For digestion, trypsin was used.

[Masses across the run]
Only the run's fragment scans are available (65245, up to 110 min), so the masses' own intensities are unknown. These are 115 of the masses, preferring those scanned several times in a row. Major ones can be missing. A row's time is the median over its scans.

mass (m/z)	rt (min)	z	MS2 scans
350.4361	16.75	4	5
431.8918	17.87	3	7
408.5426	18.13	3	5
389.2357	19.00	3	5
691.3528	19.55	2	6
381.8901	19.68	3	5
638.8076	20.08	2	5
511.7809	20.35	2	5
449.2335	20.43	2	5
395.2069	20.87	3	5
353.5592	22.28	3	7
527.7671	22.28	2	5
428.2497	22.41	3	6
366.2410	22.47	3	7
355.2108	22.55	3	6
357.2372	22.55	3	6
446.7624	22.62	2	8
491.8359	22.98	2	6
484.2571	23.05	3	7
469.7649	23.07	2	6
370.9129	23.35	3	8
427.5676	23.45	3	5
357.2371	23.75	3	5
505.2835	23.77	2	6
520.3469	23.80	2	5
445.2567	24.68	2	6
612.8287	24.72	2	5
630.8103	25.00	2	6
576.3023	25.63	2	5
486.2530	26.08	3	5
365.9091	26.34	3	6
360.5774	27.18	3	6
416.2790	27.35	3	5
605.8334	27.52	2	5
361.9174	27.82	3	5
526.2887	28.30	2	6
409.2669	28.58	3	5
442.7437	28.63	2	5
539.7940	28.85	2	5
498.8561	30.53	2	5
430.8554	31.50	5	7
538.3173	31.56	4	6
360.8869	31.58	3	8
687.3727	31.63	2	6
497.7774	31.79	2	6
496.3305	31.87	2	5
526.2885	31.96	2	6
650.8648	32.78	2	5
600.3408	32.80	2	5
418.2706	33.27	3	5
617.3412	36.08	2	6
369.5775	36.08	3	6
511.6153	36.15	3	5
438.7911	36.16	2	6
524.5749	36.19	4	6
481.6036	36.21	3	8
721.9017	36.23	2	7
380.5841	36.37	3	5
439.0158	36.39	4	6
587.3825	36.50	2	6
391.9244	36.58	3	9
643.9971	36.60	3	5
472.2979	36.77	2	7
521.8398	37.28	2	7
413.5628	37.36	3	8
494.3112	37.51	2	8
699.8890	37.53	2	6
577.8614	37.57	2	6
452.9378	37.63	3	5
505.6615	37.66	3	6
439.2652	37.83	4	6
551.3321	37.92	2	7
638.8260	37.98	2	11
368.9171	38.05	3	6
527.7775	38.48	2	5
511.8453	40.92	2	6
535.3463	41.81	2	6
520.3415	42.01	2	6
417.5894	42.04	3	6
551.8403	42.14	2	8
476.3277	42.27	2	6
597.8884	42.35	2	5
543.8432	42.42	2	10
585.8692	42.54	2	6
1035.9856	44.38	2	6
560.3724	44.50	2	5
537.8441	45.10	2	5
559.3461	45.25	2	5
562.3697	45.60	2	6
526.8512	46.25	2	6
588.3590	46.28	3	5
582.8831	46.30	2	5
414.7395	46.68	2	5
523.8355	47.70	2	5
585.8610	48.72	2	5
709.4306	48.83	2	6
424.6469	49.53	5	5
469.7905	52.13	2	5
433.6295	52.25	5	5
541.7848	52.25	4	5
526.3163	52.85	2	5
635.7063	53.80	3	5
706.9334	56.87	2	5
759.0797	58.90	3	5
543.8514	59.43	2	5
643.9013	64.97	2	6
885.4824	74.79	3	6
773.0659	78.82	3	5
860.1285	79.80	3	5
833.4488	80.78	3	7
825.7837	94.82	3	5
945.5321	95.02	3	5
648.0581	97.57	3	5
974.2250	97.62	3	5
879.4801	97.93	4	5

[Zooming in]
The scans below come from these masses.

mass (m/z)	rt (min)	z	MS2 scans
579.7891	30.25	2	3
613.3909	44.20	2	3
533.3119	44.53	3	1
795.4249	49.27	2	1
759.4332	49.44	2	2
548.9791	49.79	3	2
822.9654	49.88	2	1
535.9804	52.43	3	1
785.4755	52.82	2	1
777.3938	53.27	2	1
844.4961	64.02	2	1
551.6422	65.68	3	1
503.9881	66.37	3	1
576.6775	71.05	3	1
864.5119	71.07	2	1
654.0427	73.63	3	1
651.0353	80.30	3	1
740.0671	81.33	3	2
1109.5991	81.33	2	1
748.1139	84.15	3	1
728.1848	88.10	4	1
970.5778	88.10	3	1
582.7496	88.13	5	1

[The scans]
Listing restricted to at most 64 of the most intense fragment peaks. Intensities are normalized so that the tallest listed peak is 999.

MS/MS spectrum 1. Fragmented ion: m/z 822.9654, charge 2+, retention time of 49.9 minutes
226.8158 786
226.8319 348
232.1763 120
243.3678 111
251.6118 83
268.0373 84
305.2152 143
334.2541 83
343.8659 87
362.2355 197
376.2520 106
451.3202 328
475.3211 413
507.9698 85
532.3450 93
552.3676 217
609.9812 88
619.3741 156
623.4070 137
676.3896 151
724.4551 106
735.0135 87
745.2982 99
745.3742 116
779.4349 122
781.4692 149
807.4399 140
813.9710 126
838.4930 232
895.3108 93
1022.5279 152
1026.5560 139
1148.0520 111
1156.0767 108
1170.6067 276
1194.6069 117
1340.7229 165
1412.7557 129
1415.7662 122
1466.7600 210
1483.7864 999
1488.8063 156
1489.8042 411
Candidates, best first:
#1 [TMTpro]-GIGSGMGGTATK[TMTpro] - 0.99
Peak annotations: 451.3202 -> y1 +K[TMTpro]; 552.3676 -> y2 +T; 623.4070 -> y3 +A; 724.4551 -> y4 +T; 781.4692 -> y5 +G; 838.4930 -> y6 +G; 1026.5560 -> y8 +GM; 1170.6067 -> y10 +GS; 362.2355 -> b1 +[TMTpro]-G; 475.3211 -> b2 +I; 532.3450 -> b3 +G; 619.3741 -> b4 +S; 676.3896 -> b5 +G; 807.4399 -> b6 +M; 1022.5279 -> b9 +GGT; 1194.6069 -> b11 +AT; 813.9710 -> precursor-H2O++; 305.2152 -> tag ion

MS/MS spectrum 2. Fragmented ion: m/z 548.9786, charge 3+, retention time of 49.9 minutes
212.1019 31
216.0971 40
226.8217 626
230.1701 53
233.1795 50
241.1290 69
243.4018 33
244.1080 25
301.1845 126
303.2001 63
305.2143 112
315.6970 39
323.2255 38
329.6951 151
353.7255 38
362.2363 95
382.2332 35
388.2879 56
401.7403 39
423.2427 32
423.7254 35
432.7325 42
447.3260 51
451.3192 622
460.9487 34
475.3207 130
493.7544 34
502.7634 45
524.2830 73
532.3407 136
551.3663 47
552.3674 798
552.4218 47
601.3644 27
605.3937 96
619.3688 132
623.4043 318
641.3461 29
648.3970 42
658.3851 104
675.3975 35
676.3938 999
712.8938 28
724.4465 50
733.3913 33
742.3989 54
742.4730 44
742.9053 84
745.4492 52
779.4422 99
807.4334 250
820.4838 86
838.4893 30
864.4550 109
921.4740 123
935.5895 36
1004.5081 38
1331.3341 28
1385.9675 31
Same neutral mass as scan 1, in a different charge state and at about the same time. Shared peaks include that scan's b4, b5, b6, y1, y2, y3, y4 and y6.
Candidates, best first:
#1 [TMTpro]-GIGSGMGGTATK[TMTpro] - 0.99
Peak annotations: 451.3192 -> y1 +K[TMTpro]; 552.3674 -> y2 +T; 623.4043 -> y3 +A; 724.4465 -> y4 +T; 838.4893 -> y6 +GG; 362.2363 -> b1 +[TMTpro]-G; 475.3207 -> b2 +I; 532.3407 -> b3 +G; 619.3688 -> b4 +S; 676.3938 -> b5 +G; 807.4334 -> b6 +M; 864.4550 -> b7 +G; 921.4740 -> b8 +G; 605.3937 -> y3-H2O; 303.2001 -> y3-H2O++; 353.7255 -> y4-H2O++; 382.2332 -> y5-H2O++; 820.4838 -> y6-H2O; 601.3644 -> b4-H2O; 658.3851 -> b5-H2O; 1004.5081 -> b9-H2O; 447.3260 -> a2; 648.3970 -> a5; 779.4422 -> a6; 216.0971 -> internal GGT; 305.2143 -> tag ion

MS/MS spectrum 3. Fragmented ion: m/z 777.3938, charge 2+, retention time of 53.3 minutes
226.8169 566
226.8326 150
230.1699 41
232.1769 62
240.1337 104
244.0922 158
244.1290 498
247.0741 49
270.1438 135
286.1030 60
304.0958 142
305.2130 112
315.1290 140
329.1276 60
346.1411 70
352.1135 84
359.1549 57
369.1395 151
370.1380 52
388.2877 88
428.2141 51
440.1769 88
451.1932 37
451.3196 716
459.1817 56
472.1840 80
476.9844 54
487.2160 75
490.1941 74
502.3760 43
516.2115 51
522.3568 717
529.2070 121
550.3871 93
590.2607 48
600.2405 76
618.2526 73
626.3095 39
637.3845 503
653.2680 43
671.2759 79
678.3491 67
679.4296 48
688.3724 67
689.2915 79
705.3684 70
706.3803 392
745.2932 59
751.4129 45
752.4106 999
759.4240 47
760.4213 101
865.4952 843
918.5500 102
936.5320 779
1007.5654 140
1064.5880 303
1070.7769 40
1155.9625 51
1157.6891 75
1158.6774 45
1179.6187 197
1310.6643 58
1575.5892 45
Candidates, best first:
#1 SGVMDGAALDDAK[TMTpro] - 0.99
Peak annotations: 451.3196 -> y1 +K[TMTpro]; 522.3568 -> y2 +A; 637.3845 -> y3 +D; 752.4106 -> y4 +D; 865.4952 -> y5 +L; 936.5320 -> y6 +A; 1007.5654 -> y7 +A; 1064.5880 -> y8 +G; 1179.6187 -> y9 +D; 1310.6643 -> y10 +M; 705.3684 -> y11++ +V; 244.1290 -> b3 +SGV; 490.1941 -> b5 +MD; 618.2526 -> b7 +GA; 689.2915 -> b8 +A; 472.1840 -> b5-H2O; 529.2070 -> b6-H2O; 600.2405 -> b7-H2O; 671.2759 -> b8-H2O; 590.2607 -> a7; 244.0922 -> internal DGA; 247.0741 -> internal MD; 304.0958 -> internal MDG; 315.1290 -> internal DGAA; 346.1411 -> internal VMD; 305.2130 -> tag ion

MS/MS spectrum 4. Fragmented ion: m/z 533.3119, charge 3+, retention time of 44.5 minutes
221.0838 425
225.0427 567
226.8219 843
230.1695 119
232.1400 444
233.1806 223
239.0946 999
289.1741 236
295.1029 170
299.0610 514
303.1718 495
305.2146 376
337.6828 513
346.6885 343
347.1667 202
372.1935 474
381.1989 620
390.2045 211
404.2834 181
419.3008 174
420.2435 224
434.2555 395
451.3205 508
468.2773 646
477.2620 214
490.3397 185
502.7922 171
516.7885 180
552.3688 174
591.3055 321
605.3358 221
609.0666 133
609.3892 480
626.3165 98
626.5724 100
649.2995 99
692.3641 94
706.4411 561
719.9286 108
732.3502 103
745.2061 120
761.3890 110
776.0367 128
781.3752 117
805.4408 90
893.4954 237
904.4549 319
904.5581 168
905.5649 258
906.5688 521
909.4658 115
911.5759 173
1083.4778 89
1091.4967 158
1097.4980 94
Candidates, best first:
#1 [TMTpro]-YHSSLPGTK[TMTpro] - 0.99
Peak annotations: 451.3205 -> y1 +K[TMTpro]; 552.3688 -> y2 +T; 609.3892 -> y3 +G; 706.4411 -> y4 +P; 468.2773 -> b1 +[TMTpro]-Y; 605.3358 -> b2 +H; 303.1718 -> b2++; 692.3641 -> b3 +S; 346.6885 -> b3++; 390.2045 -> b4++ +S; 337.6828 -> b3-H2O++; 761.3890 -> b4-H2O; 381.1989 -> b4-H2O++; 305.2146 -> tag ion

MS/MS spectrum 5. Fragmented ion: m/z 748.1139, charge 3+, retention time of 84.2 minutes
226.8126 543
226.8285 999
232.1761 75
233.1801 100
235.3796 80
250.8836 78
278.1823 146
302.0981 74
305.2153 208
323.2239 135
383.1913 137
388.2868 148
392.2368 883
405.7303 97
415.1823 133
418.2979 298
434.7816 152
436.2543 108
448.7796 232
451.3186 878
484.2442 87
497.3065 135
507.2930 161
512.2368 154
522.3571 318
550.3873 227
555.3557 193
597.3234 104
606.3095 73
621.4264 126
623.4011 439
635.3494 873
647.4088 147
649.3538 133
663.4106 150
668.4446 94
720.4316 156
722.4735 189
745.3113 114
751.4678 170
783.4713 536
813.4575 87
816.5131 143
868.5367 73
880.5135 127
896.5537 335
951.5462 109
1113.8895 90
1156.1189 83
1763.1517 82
Candidates, best first:
#1 [TMTpro]-LHLDIPLDGELVTAK[TMTpro] - 0.99
Peak annotations: 451.3186 -> y1 +K[TMTpro]; 522.3571 -> y2 +A; 623.4011 -> y3 +T; 722.4735 -> y4 +V; 418.2979 -> b1 +[TMTpro]-L; 555.3557 -> b2 +H; 278.1823 -> b2++; 668.4446 -> b3 +L; 783.4713 -> b4 +D; 392.2368 -> b4++; 896.5537 -> b5 +I; 448.7796 -> b5++; 497.3065 -> b6++ +P; 302.0981 -> internal DGE; 383.1913 -> internal PLDG; 415.1823 -> internal LDGE; 512.2368 -> internal PLDGE; 305.2153 -> tag ion

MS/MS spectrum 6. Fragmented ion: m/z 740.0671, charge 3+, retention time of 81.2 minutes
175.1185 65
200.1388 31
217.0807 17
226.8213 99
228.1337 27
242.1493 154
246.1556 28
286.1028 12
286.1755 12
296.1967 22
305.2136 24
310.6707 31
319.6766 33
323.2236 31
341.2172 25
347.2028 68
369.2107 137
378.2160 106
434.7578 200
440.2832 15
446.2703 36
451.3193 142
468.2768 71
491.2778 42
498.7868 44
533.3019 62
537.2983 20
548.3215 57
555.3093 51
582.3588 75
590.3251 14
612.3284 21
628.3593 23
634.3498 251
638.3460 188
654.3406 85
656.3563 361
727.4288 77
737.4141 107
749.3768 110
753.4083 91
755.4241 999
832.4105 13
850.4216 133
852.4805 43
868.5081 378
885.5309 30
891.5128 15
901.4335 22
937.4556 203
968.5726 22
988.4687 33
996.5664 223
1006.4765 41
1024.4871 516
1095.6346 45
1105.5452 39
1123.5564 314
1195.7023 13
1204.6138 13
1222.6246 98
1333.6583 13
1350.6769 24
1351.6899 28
Candidates, best first:
#1 [TMTpro]-YSTVLQVVSSTDTSVTAR - 0.99
Peak annotations: 175.1185 -> y1 +R; 246.1556 -> y2 +A; 347.2028 -> y3 +T; 446.2703 -> y4 +V; 533.3019 -> y5 +S; 634.3498 -> y6 +T; 749.3768 -> y7 +D; 850.4216 -> y8 +T; 937.4556 -> y9 +S; 1024.4871 -> y10 +S; 1123.5564 -> y11 +V; 1222.6246 -> y12 +V; 1350.6769 -> y13 +Q; 468.2768 -> b1 +[TMTpro]-Y; 555.3093 -> b2 +S; 656.3563 -> b3 +T; 755.4241 -> b4 +V; 868.5081 -> b5 +L; 996.5664 -> b6 +Q; 1095.6346 -> b7 +V; 832.4105 -> y8-H2O; 1006.4765 -> y10-H2O; 1105.5452 -> y11-H2O; 1204.6138 -> y12-H2O; 1333.6583 -> y13-NH3; 537.2983 -> b2-H2O; 638.3460 -> b3-H2O; 737.4141 -> b4-H2O; 440.2832 -> a1; 628.3593 -> a3; 727.4288 -> a4; 968.5726 -> a6; 200.1388 -> internal QV-CO; 217.0807 -> internal TD; 228.1337 -> internal QV; 242.1493 -> internal LQ; 286.1755 -> internal VVS; 341.2172 -> internal VLQ; 305.2136 -> tag ion; 1351.6899 -> y13 isotope

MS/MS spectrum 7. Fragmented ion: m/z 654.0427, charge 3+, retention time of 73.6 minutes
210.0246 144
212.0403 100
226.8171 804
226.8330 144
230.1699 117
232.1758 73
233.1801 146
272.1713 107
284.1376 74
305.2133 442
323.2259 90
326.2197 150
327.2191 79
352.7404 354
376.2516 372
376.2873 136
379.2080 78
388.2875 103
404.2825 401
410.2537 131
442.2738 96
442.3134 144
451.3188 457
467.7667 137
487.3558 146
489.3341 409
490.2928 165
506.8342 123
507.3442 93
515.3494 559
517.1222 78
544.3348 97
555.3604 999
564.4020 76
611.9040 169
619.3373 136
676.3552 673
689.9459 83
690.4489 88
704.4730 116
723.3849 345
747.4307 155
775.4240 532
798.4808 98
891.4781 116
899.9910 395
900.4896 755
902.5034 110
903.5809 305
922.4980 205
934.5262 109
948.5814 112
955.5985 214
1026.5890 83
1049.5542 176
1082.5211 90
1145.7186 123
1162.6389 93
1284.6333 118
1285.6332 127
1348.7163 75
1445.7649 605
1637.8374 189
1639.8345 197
Candidates, best first:
#1 [TMTpro]-PLPWIDDDK[TMTpro]PR - 0.99
Peak annotations: 272.1713 -> y2 +PR; 704.4730 -> y3 +K[TMTpro]; 352.7404 -> y3++; 410.2537 -> y4++ +D; 934.5262 -> y5 +D; 467.7667 -> y5++; 1049.5542 -> y6 +D; 1162.6389 -> y7 +I; 1348.7163 -> y8 +W; 1445.7649 -> y9 +P; 723.3849 -> y9++; 515.3494 -> b2 +[TMTpro]-PL; 798.4808 -> b4 +PW; 1026.5890 -> b6 +ID; 487.3558 -> a2; 305.2133 -> tag ion

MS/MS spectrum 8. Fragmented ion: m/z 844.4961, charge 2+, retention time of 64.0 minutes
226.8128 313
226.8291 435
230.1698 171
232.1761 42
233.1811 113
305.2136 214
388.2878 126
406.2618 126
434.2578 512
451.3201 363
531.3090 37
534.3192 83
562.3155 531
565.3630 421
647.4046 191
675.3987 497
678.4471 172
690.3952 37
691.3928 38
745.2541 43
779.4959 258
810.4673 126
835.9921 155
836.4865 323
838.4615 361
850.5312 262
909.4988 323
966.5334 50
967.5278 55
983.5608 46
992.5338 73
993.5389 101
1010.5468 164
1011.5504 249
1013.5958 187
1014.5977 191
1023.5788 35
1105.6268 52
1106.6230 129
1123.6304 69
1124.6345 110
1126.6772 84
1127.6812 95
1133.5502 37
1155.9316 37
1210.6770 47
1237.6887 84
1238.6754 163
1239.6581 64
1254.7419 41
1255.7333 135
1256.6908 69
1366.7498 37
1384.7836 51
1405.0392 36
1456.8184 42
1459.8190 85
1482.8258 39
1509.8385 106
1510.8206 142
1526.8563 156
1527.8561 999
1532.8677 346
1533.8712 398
Candidates, best first:
#1 [TMTpro]-EQLYATLNK[TMTpro] - 0.99
Peak annotations: 451.3201 -> y1 +K[TMTpro]; 565.3630 -> y2 +N; 678.4471 -> y3 +L; 779.4959 -> y4 +T; 850.5312 -> y5 +A; 1013.5958 -> y6 +Y; 1126.6772 -> y7 +L; 1254.7419 -> y8 +Q; 434.2578 -> b1 +[TMTpro]-E; 562.3155 -> b2 +Q; 675.3987 -> b3 +L; 838.4615 -> b4 +Y; 909.4988 -> b5 +A; 1010.5468 -> b6 +T; 1123.6304 -> b7 +L; 992.5338 -> b6-H2O; 1105.6268 -> b7-H2O; 406.2618 -> a1; 534.3192 -> a2; 647.4046 -> a3; 810.4673 -> a4; 835.9921 -> precursor-NH3++; 305.2136 -> tag ion; 1014.5977 -> y6 isotope; 1127.6812 -> y7 isotope

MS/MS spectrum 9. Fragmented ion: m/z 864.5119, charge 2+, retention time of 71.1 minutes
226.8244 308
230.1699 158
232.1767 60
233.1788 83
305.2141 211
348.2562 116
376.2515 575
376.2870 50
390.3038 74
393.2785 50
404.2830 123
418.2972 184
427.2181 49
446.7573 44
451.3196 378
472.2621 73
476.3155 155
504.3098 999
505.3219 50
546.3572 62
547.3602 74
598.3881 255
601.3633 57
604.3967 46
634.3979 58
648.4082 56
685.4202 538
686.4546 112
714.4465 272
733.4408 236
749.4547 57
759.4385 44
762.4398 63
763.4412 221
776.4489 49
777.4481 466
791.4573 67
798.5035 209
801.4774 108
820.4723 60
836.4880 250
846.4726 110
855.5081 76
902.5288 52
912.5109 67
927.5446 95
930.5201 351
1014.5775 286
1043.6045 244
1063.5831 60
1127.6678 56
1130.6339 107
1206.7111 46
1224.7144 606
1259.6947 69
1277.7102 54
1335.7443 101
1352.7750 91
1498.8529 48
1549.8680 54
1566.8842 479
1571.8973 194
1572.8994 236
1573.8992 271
Candidates, best first:
#1 [TMTpro]-AQPISEISFK[TMTpro] - 0.99
Peak annotations: 451.3196 -> y1 +K[TMTpro]; 598.3881 -> y2 +F; 685.4202 -> y3 +S; 798.5035 -> y4 +I; 927.5446 -> y5 +E; 1014.5775 -> y6 +S; 1127.6678 -> y7 +I; 1224.7144 -> y8 +P; 1352.7750 -> y9 +Q; 376.2515 -> b1 +[TMTpro]-A; 504.3098 -> b2 +Q; 601.3633 -> b3 +P; 714.4465 -> b4 +I; 801.4774 -> b5 +S; 930.5201 -> b6 +E; 1043.6045 -> b7 +I; 1130.6339 -> b8 +S; 1277.7102 -> b9 +F; 1206.7111 -> y8-H2O; 1335.7443 -> y9-NH3; 912.5109 -> b6-H2O; 1259.6947 -> b9-H2O; 348.2562 -> a1; 476.3155 -> a2; 686.4546 -> a4; 902.5288 -> a6; 855.5081 -> precursor-H2O++; 427.2181 -> internal PISE; 305.2141 -> tag ion

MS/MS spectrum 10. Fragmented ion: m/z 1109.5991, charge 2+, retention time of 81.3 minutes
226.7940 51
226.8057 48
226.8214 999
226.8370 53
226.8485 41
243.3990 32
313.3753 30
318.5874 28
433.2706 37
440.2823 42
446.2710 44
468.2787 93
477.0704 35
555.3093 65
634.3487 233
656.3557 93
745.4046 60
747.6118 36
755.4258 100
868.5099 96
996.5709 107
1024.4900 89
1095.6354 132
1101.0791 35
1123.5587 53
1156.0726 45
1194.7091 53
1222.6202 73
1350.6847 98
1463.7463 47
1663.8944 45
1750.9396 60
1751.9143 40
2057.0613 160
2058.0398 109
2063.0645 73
The same neutral mass as scan 6, in a different charge state and at about the same time. Recurring here: that scan's b6, b7, y4, y6, y10, y11, y12 and y13.
Candidates, best first:
#1 [TMTpro]-YSTVLQVVSSTDTSVTAR - 0.99
Peak annotations: 446.2710 -> y4; 634.3487 -> y6 +TS; 1024.4900 -> y10; 1123.5587 -> y11 +V; 1222.6202 -> y12 +V; 1350.6847 -> y13 +Q; 1663.8944 -> y16 +TVL; 1750.9396 -> y17 +S; 468.2787 -> b1 +[TMTpro]-Y; 555.3093 -> b2 +S; 656.3557 -> b3 +T; 755.4258 -> b4 +V; 868.5099 -> b5 +L; 996.5709 -> b6 +Q; 1095.6354 -> b7 +V; 1194.7091 -> b8 +V; 440.2823 -> a1; 1101.0791 -> precursor-NH3++

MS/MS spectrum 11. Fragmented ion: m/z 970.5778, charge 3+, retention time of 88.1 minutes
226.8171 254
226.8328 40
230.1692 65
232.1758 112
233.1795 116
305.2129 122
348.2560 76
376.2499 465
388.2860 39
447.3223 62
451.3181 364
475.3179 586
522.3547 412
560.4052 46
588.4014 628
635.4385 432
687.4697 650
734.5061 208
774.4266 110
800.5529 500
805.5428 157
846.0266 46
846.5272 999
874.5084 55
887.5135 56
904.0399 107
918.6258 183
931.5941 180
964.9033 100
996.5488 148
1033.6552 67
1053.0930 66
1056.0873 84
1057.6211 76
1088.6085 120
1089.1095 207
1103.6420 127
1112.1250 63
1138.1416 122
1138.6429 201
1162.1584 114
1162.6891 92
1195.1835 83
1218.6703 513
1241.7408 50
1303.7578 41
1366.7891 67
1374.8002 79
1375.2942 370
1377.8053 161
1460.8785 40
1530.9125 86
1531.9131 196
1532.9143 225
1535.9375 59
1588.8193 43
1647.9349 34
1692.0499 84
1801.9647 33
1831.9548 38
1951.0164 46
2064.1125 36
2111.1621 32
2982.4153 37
Candidates, best first:
#1 [TMTpro]-AVIVIMGDDPK[TMTpro]EDLAVLAK[TMTpro] - 0.99
Peak annotations: 451.3181 -> y1 +K[TMTpro]; 522.3547 -> y2 +A; 635.4385 -> y3 +L; 734.5061 -> y4 +V; 805.5428 -> y5 +A; 918.6258 -> y6 +L; 1033.6552 -> y7 +D; 1162.6891 -> y8 +E; 1692.0499 -> y10 +PK[TMTpro]; 846.5272 -> y10++; 904.0399 -> y11++ +D; 1112.1250 -> y15++; 376.2499 -> b1 +[TMTpro]-A; 475.3179 -> b2 +V; 588.4014 -> b3 +I; 687.4697 -> b4 +V; 800.5529 -> b5 +I; 931.5941 -> b6 +M; 1103.6420 -> b8 +GD; 1218.6703 -> b9 +D; 874.5084 -> b11++ +PK[TMTpro]; 996.5488 -> b13++ +ED; 1053.0930 -> b14++ +L; 1088.6085 -> b15++ +A; 1138.1416 -> b16++ +V; 348.2560 -> a1; 447.3223 -> a2; 560.4052 -> a3; 964.9033 -> precursor-NH3+++; 774.4266 -> internal DPK[TMTpro]E; 887.5135 -> internal PK[TMTpro]EDL; 305.2129 -> tag ion; 1089.1095 -> b15++ isotope; 1138.6429 -> b16++ isotope

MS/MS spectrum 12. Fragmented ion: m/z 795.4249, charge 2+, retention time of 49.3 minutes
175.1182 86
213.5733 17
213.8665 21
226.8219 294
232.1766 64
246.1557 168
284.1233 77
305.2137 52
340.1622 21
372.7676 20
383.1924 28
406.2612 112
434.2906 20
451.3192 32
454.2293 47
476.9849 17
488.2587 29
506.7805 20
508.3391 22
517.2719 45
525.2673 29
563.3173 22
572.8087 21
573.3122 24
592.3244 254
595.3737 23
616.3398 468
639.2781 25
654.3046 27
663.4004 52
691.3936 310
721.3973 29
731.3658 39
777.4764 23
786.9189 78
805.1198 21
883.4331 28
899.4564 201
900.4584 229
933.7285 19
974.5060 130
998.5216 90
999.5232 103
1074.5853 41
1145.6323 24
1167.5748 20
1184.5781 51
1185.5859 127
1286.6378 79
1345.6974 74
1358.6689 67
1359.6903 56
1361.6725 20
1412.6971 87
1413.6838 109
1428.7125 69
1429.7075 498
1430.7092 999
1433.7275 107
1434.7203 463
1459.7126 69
Candidates, best first:
#1 [TMTpro]-TGEVPADVAAQ[Deamidated]AR - 0.98
Peak annotations: 175.1182 -> y1 +R; 246.1557 -> y2 +A; 517.2719 -> y5 +AAQ[Deamidated]; 616.3398 -> y6 +V; 731.3658 -> y7 +D; 899.4564 -> y9 +PA; 998.5216 -> y10 +V; 1184.5781 -> y12 +GE; 406.2612 -> b1 +[TMTpro]-T; 592.3244 -> b3 +GE; 691.3936 -> b4 +V; 974.5060 -> b7 +PAD; 663.4004 -> a4; 284.1233 -> internal PAD; 383.1924 -> internal GEVP; 454.2293 -> internal PADVA; 525.2673 -> internal PADVAA; 305.2137 -> tag ion; 900.4584 -> y9 isotope; 999.5232 -> y10 isotope

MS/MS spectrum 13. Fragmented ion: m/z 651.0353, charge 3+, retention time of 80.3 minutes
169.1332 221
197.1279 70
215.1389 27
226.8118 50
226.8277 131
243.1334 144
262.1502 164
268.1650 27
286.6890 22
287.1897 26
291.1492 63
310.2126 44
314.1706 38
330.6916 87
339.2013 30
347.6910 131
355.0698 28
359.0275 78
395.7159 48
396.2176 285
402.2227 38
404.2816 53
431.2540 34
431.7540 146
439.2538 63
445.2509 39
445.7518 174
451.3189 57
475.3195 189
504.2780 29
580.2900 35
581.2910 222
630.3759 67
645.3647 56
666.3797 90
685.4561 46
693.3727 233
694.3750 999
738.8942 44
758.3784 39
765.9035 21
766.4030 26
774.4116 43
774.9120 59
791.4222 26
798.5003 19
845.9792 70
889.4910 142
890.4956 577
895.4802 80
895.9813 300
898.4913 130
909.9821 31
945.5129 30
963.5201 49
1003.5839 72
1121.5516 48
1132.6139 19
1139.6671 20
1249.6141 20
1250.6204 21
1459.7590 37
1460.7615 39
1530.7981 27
Candidates, best first:
#1 [TMTpro]-VAPLQSYLDRIESR - 0.90
Peak annotations: 262.1502 -> y2 +SR; 504.2780 -> y4 +IE; 330.6916 -> y5++ +R; 738.8942 -> y12++; 774.4116 -> y13++ +A; 404.2816 -> b1 +[TMTpro]-V; 475.3195 -> b2 +A; 685.4561 -> b4 +PL; 758.3784 -> y6-NH3; 1121.5516 -> y9-NH3; 1249.6141 -> y10-NH3; 1459.7590 -> y12-NH3; 1530.7981 -> y13-NH3; 765.9035 -> y13-NH3++; 645.3647 -> precursor-NH3+++; 766.4030 -> y13-NH3++ isotope; 774.9120 -> y13++ isotope; 1250.6204 -> y10-NH3 isotope; 1460.7615 -> y12-NH3 isotope

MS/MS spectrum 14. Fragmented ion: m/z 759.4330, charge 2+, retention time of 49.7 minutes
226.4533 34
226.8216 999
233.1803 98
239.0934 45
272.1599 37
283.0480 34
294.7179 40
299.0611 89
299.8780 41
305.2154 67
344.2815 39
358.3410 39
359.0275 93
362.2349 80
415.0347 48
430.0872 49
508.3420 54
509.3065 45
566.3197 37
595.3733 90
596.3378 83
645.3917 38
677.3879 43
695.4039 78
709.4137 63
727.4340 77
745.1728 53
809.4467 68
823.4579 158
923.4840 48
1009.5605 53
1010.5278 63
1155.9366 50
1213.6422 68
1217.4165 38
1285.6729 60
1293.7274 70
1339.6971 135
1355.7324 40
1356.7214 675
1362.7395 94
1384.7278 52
Candidates, best first:
#1 [TMTpro]-GFSVNNSGK[TMTpro] - 0.99
Peak annotations: 508.3420 -> y2 +GK[TMTpro]; 595.3733 -> y3 +S; 709.4137 -> y4 +N; 823.4579 -> y5 +N; 1009.5605 -> y7 +SV; 362.2349 -> b1 +[TMTpro]-G; 509.3065 -> b2 +F; 596.3378 -> b3 +S; 695.4039 -> b4 +V; 809.4467 -> b5 +N; 923.4840 -> b6 +N; 1010.5278 -> b7 +S; 677.3879 -> b4-H2O; 305.2154 -> tag ion

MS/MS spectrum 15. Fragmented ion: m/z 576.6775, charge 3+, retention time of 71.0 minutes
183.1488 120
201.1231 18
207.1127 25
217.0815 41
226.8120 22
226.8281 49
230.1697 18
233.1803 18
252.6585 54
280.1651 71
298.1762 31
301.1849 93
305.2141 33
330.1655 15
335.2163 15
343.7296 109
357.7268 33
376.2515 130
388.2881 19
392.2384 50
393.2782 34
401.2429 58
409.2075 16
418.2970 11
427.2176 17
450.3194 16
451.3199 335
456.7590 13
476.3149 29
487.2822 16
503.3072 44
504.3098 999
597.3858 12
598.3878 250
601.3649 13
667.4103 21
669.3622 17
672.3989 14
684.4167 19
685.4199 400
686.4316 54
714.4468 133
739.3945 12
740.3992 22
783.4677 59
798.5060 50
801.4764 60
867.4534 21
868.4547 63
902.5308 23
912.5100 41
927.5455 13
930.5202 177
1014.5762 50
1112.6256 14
Same neutral mass as scan 9, in a different charge state and at about the same time. Recurring here: that scan's b5, b6, y1, y2, y3, y4, y5 and y6.
Candidates, best first:
#1 [TMTpro]-AQPISEISFK[TMTpro] - 0.99
Peak annotations: 451.3199 -> y1 +K[TMTpro]; 598.3878 -> y2 +F; 685.4199 -> y3 +S; 798.5060 -> y4 +I; 927.5455 -> y5 +E; 1014.5762 -> y6 +S; 376.2515 -> b1 +[TMTpro]-A; 504.3098 -> b2 +Q; 601.3649 -> b3 +P; 714.4468 -> b4 +I; 801.4764 -> b5 +S; 930.5202 -> b6 +E; 667.4103 -> y3-H2O; 487.2822 -> b2-NH3; 783.4677 -> b5-H2O; 912.5100 -> b6-H2O; 1112.6256 -> b8-H2O; 476.3149 -> a2; 902.5308 -> a6; 201.1231 -> internal IS; 217.0815 -> internal SE; 280.1651 -> internal PIS-H2O; 298.1762 -> internal PIS; 330.1655 -> internal ISE; 427.2176 -> internal PISE; 305.2141 -> tag ion

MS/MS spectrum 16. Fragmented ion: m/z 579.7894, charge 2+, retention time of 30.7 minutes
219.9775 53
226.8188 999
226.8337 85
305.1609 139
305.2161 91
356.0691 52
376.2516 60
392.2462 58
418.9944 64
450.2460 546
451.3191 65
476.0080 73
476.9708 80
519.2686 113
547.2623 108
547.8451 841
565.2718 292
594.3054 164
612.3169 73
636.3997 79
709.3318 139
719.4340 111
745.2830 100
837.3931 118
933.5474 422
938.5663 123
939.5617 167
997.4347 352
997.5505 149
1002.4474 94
Candidates, best first: unassigned

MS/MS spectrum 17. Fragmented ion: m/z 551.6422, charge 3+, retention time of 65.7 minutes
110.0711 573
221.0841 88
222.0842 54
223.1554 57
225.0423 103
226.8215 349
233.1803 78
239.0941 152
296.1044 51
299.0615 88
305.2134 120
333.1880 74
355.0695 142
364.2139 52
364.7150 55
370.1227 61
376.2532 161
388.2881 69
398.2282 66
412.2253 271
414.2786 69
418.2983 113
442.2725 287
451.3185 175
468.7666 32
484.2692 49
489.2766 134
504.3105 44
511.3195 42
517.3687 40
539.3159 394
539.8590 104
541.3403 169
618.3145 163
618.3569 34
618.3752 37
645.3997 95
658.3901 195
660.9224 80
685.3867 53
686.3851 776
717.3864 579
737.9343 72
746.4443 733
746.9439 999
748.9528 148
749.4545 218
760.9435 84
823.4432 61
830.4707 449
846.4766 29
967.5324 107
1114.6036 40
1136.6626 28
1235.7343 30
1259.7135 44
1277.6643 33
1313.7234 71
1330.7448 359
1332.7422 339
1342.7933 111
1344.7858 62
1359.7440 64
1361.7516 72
Candidates, best first:
#1 [TMTpro]-AYFHIVENTVR - 0.99
Peak annotations: 489.2766 -> y4; 618.3145 -> y5 +E; 717.3864 -> y6 +V; 830.4707 -> y7 +I; 967.5324 -> y8 +H; 484.2692 -> y8++; 1114.6036 -> y9 +F; 1277.6643 -> y10 +Y; 376.2532 -> b1 +[TMTpro]-A; 539.3159 -> b2 +Y; 686.3851 -> b3 +F; 823.4432 -> b4 +H; 412.2253 -> b4++; 468.7666 -> b5++ +I; 511.3195 -> a2; 658.3901 -> a3; 110.0711 -> imm. H; 305.2134 -> tag ion

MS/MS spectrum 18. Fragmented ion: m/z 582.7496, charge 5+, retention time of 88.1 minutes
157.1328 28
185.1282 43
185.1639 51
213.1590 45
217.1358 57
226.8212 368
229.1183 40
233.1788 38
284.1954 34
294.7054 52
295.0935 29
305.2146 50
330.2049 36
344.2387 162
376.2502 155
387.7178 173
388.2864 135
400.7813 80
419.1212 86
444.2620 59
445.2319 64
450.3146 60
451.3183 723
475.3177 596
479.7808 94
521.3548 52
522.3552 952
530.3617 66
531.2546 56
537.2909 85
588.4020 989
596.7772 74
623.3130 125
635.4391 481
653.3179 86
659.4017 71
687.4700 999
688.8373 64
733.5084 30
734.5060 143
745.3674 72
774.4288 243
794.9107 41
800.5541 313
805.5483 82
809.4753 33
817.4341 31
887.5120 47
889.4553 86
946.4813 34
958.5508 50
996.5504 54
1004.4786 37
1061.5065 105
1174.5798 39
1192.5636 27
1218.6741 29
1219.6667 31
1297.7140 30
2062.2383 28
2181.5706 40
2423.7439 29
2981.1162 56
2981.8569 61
The same neutral mass as scan 11, in a different charge state and at about the same time. Recurring here: scan 11's b5, b9, b13++, y1, y2, y3, y4 and y5.
Candidates, best first:
#1 [TMTpro]-AVIVIMGDDPK[TMTpro]EDLAVLAK[TMTpro] - 0.99
Peak annotations: 451.3183 -> y1 +K[TMTpro]; 522.3552 -> y2 +A; 635.4391 -> y3 +L; 734.5060 -> y4 +V; 805.5483 -> y5 +A; 376.2502 -> b1 +[TMTpro]-A; 475.3177 -> b2 +V; 588.4020 -> b3 +I; 687.4700 -> b4 +V; 800.5541 -> b5 +I; 1218.6741 -> b9; 996.5504 -> b13++; 1297.7140 -> b10-H2O; 157.1328 -> internal LA-CO; 185.1282 -> internal LA; 185.1639 -> internal VI-CO; 213.1590 -> internal VI; 229.1183 -> internal DL; 284.1954 -> internal LAV; 419.1212 -> internal MGDD; 530.3617 -> internal PK[TMTpro]; 659.4017 -> internal PK[TMTpro]E; 774.4288 -> internal DPK[TMTpro]E; 887.5120 -> internal PK[TMTpro]EDL; 958.5508 -> internal PK[TMTpro]EDLA; 305.2146 -> tag ion; 1219.6667 -> b9 isotope

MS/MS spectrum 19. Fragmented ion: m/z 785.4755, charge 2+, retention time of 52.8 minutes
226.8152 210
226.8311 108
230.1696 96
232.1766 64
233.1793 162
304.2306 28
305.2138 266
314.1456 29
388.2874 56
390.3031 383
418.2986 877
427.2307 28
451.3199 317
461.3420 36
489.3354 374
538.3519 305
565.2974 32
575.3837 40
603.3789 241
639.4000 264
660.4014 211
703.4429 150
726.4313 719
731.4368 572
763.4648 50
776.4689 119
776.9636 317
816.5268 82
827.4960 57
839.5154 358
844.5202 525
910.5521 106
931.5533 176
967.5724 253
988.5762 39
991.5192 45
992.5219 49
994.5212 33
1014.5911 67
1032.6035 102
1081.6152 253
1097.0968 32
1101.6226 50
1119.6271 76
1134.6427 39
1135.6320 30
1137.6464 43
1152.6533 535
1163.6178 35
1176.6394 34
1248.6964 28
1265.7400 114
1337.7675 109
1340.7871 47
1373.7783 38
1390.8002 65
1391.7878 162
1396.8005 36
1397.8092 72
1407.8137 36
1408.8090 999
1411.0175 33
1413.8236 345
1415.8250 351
Candidates, best first:
#1 [TMTpro]-IANGAISTSK[TMTpro] - 0.99
Peak annotations: 451.3199 -> y1 +K[TMTpro]; 538.3519 -> y2 +S; 639.4000 -> y3 +T; 726.4313 -> y4 +S; 839.5154 -> y5 +I; 910.5521 -> y6 +A; 967.5724 -> y7 +G; 1081.6152 -> y8 +N; 1152.6533 -> y9 +A; 418.2986 -> b1 +[TMTpro]-I; 489.3354 -> b2 +A; 603.3789 -> b3 +N; 660.4014 -> b4 +G; 731.4368 -> b5 +A; 844.5202 -> b6 +I; 931.5533 -> b7 +S; 1032.6035 -> b8 +T; 1119.6271 -> b9 +S; 1134.6427 -> y9-H2O; 1135.6320 -> y9-NH3; 827.4960 -> b6-NH3; 1014.5911 -> b8-H2O; 1101.6226 -> b9-H2O; 390.3031 -> a1; 461.3420 -> a2; 575.3837 -> a3; 703.4429 -> a5; 816.5268 -> a6; 776.4689 -> precursor-H2O++; 776.9636 -> precursor-NH3++; 314.1456 -> internal ANGA; 305.2138 -> tag ion

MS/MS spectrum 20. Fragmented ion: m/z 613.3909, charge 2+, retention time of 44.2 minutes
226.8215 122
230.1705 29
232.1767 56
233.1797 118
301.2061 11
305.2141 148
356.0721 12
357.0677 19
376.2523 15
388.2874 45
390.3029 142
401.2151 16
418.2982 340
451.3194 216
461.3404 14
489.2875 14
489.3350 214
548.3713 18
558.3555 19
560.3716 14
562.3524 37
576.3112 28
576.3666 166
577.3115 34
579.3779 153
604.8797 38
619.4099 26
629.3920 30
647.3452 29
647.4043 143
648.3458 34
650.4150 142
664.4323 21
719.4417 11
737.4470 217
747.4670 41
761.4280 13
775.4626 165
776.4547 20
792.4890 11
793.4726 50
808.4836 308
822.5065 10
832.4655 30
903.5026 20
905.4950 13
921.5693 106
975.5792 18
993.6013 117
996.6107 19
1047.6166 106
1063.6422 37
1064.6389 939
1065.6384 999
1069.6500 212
Candidates, best first: no reliable match

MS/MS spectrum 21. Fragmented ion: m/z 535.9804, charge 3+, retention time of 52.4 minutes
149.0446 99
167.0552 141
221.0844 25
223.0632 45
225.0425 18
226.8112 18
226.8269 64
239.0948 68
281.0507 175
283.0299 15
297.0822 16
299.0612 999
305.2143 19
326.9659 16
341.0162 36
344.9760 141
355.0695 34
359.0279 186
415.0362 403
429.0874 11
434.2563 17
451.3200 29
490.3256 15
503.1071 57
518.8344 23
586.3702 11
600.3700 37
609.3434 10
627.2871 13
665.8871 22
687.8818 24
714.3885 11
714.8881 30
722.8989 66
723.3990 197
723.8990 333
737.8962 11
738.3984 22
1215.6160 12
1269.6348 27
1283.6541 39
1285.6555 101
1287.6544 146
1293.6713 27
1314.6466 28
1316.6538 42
Candidates, best first:
#1 [TMTpro]-ELK[TMTpro]GYMTR - 0.90
Peak annotations: 627.2871 -> y5; 434.2563 -> b1 +[TMTpro]-E; 490.3256 -> b3++ +LK[TMTpro]; 518.8344 -> b4++ +G; 600.3700 -> b5++ +Y; 665.8871 -> b6++ +M; 305.2143 -> tag ion

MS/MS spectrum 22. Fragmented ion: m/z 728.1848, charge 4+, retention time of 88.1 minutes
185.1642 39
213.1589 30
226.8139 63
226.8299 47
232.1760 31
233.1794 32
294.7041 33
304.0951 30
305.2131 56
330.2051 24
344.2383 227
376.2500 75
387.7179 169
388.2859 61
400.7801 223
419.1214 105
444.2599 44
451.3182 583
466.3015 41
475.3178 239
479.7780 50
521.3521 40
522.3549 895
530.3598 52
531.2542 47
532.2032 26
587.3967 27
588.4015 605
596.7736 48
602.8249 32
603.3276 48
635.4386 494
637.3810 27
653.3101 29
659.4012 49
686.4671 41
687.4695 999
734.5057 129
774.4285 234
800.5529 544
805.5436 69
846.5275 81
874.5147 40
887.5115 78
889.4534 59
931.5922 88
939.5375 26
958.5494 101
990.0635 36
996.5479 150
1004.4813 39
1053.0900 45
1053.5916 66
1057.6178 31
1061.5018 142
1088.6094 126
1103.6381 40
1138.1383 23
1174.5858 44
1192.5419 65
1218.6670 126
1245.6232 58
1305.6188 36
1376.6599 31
The same neutral mass as scan 11, at another charge and at about the same time. The peaks in common include that scan's b15++, b16++, y1, y2, y3, y4, y5 and y10++.
Candidates, best first:
#1 [TMTpro]-AVIVIMGDDPK[TMTpro]EDLAVLAK[TMTpro] - 0.99
Peak annotations: 451.3182 -> y1 +K[TMTpro]; 522.3549 -> y2 +A; 635.4386 -> y3 +L; 734.5057 -> y4 +V; 805.5436 -> y5 +A; 846.5275 -> y10++; 990.0635 -> y13++ +GDD; 376.2500 -> b1 +[TMTpro]-A; 475.3178 -> b2 +V; 588.4015 -> b3 +I; 687.4695 -> b4 +V; 800.5529 -> b5 +I; 931.5922 -> b6 +M; 1103.6381 -> b8 +GD; 1218.6670 -> b9 +D; 874.5147 -> b11++ +PK[TMTpro]; 996.5479 -> b13++ +ED; 1053.0900 -> b14++ +L; 1088.6094 -> b15++ +A; 1138.1383 -> b16++ +V; 185.1642 -> internal VI-CO; 213.1589 -> internal VI; 304.0951 -> internal MGD; 419.1214 -> internal MGDD; 530.3598 -> internal PK[TMTpro]; 659.4012 -> internal PK[TMTpro]E; 774.4285 -> internal DPK[TMTpro]E; 887.5115 -> internal PK[TMTpro]EDL; 958.5494 -> internal PK[TMTpro]EDLA; 305.2131 -> tag ion; 1053.5916 -> b14++ isotope

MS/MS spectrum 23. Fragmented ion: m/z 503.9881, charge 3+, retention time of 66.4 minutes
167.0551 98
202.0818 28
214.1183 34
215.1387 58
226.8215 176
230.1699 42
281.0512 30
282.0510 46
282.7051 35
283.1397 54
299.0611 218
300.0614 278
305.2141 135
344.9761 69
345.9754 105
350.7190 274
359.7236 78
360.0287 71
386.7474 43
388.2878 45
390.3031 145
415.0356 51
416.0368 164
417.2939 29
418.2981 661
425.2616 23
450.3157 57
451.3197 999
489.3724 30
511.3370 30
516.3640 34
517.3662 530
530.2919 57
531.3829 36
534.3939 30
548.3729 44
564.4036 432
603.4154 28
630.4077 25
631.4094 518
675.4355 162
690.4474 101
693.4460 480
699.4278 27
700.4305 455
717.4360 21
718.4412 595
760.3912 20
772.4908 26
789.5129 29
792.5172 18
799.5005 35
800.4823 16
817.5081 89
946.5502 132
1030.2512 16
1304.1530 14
Candidates, best first:
#1 [TMTpro]-IVNSVEIK[TMTpro] - 0.99
Peak annotations: 451.3197 -> y1 +K[TMTpro]; 564.4036 -> y2 +I; 282.7051 -> y2++; 693.4460 -> y3 +E; 792.5172 -> y4 +V; 418.2981 -> b1 +[TMTpro]-I; 517.3662 -> b2 +V; 631.4094 -> b3 +N; 718.4412 -> b4 +S; 817.5081 -> b5 +V; 946.5502 -> b6 +E; 675.4355 -> y3-H2O; 700.4305 -> b4-H2O; 799.5005 -> b5-H2O; 800.4823 -> b5-NH3; 390.3031 -> a1; 489.3724 -> a2; 603.4154 -> a3; 690.4474 -> a4; 789.5129 -> a5; 202.0818 -> internal NS; 214.1183 -> internal VN; 305.2141 -> tag ion

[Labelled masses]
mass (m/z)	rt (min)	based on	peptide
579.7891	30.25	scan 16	unknown
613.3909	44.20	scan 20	unknown
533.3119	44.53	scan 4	[TMTpro]-YHSSLPGTK[TMTpro]
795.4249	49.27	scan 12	[TMTpro]-TGEVPADVAAQ[Deamidated]AR
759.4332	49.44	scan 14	[TMTpro]-GFSVNNSGK[TMTpro]
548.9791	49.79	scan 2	[TMTpro]-GIGSGMGGTATK[TMTpro]
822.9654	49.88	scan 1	[TMTpro]-GIGSGMGGTATK[TMTpro]
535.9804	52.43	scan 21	[TMTpro]-ELK[TMTpro]GYMTR
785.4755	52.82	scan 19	[TMTpro]-IANGAISTSK[TMTpro]
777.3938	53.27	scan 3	SGVMDGAALDDAK[TMTpro]
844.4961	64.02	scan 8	[TMTpro]-EQLYATLNK[TMTpro]
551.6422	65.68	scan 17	[TMTpro]-AYFHIVENTVR
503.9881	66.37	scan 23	[TMTpro]-IVNSVEIK[TMTpro]
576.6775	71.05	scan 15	[TMTpro]-AQPISEISFK[TMTpro]
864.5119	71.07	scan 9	[TMTpro]-AQPISEISFK[TMTpro]
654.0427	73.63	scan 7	[TMTpro]-PLPWIDDDK[TMTpro]PR
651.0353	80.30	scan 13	[TMTpro]-VAPLQSYLDRIESR
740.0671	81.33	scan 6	[TMTpro]-YSTVLQVVSSTDTSVTAR
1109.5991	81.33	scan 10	[TMTpro]-YSTVLQVVSSTDTSVTAR
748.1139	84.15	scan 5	[TMTpro]-LHLDIPLDGELVTAK[TMTpro]
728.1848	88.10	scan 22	[TMTpro]-AVIVIMGDDPK[TMTpro]EDLAVLAK[TMTpro]
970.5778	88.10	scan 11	[TMTpro]-AVIVIMGDDPK[TMTpro]EDLAVLAK[TMTpro]
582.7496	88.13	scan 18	[TMTpro]-AVIVIMGDDPK[TMTpro]EDLAVLAK[TMTpro]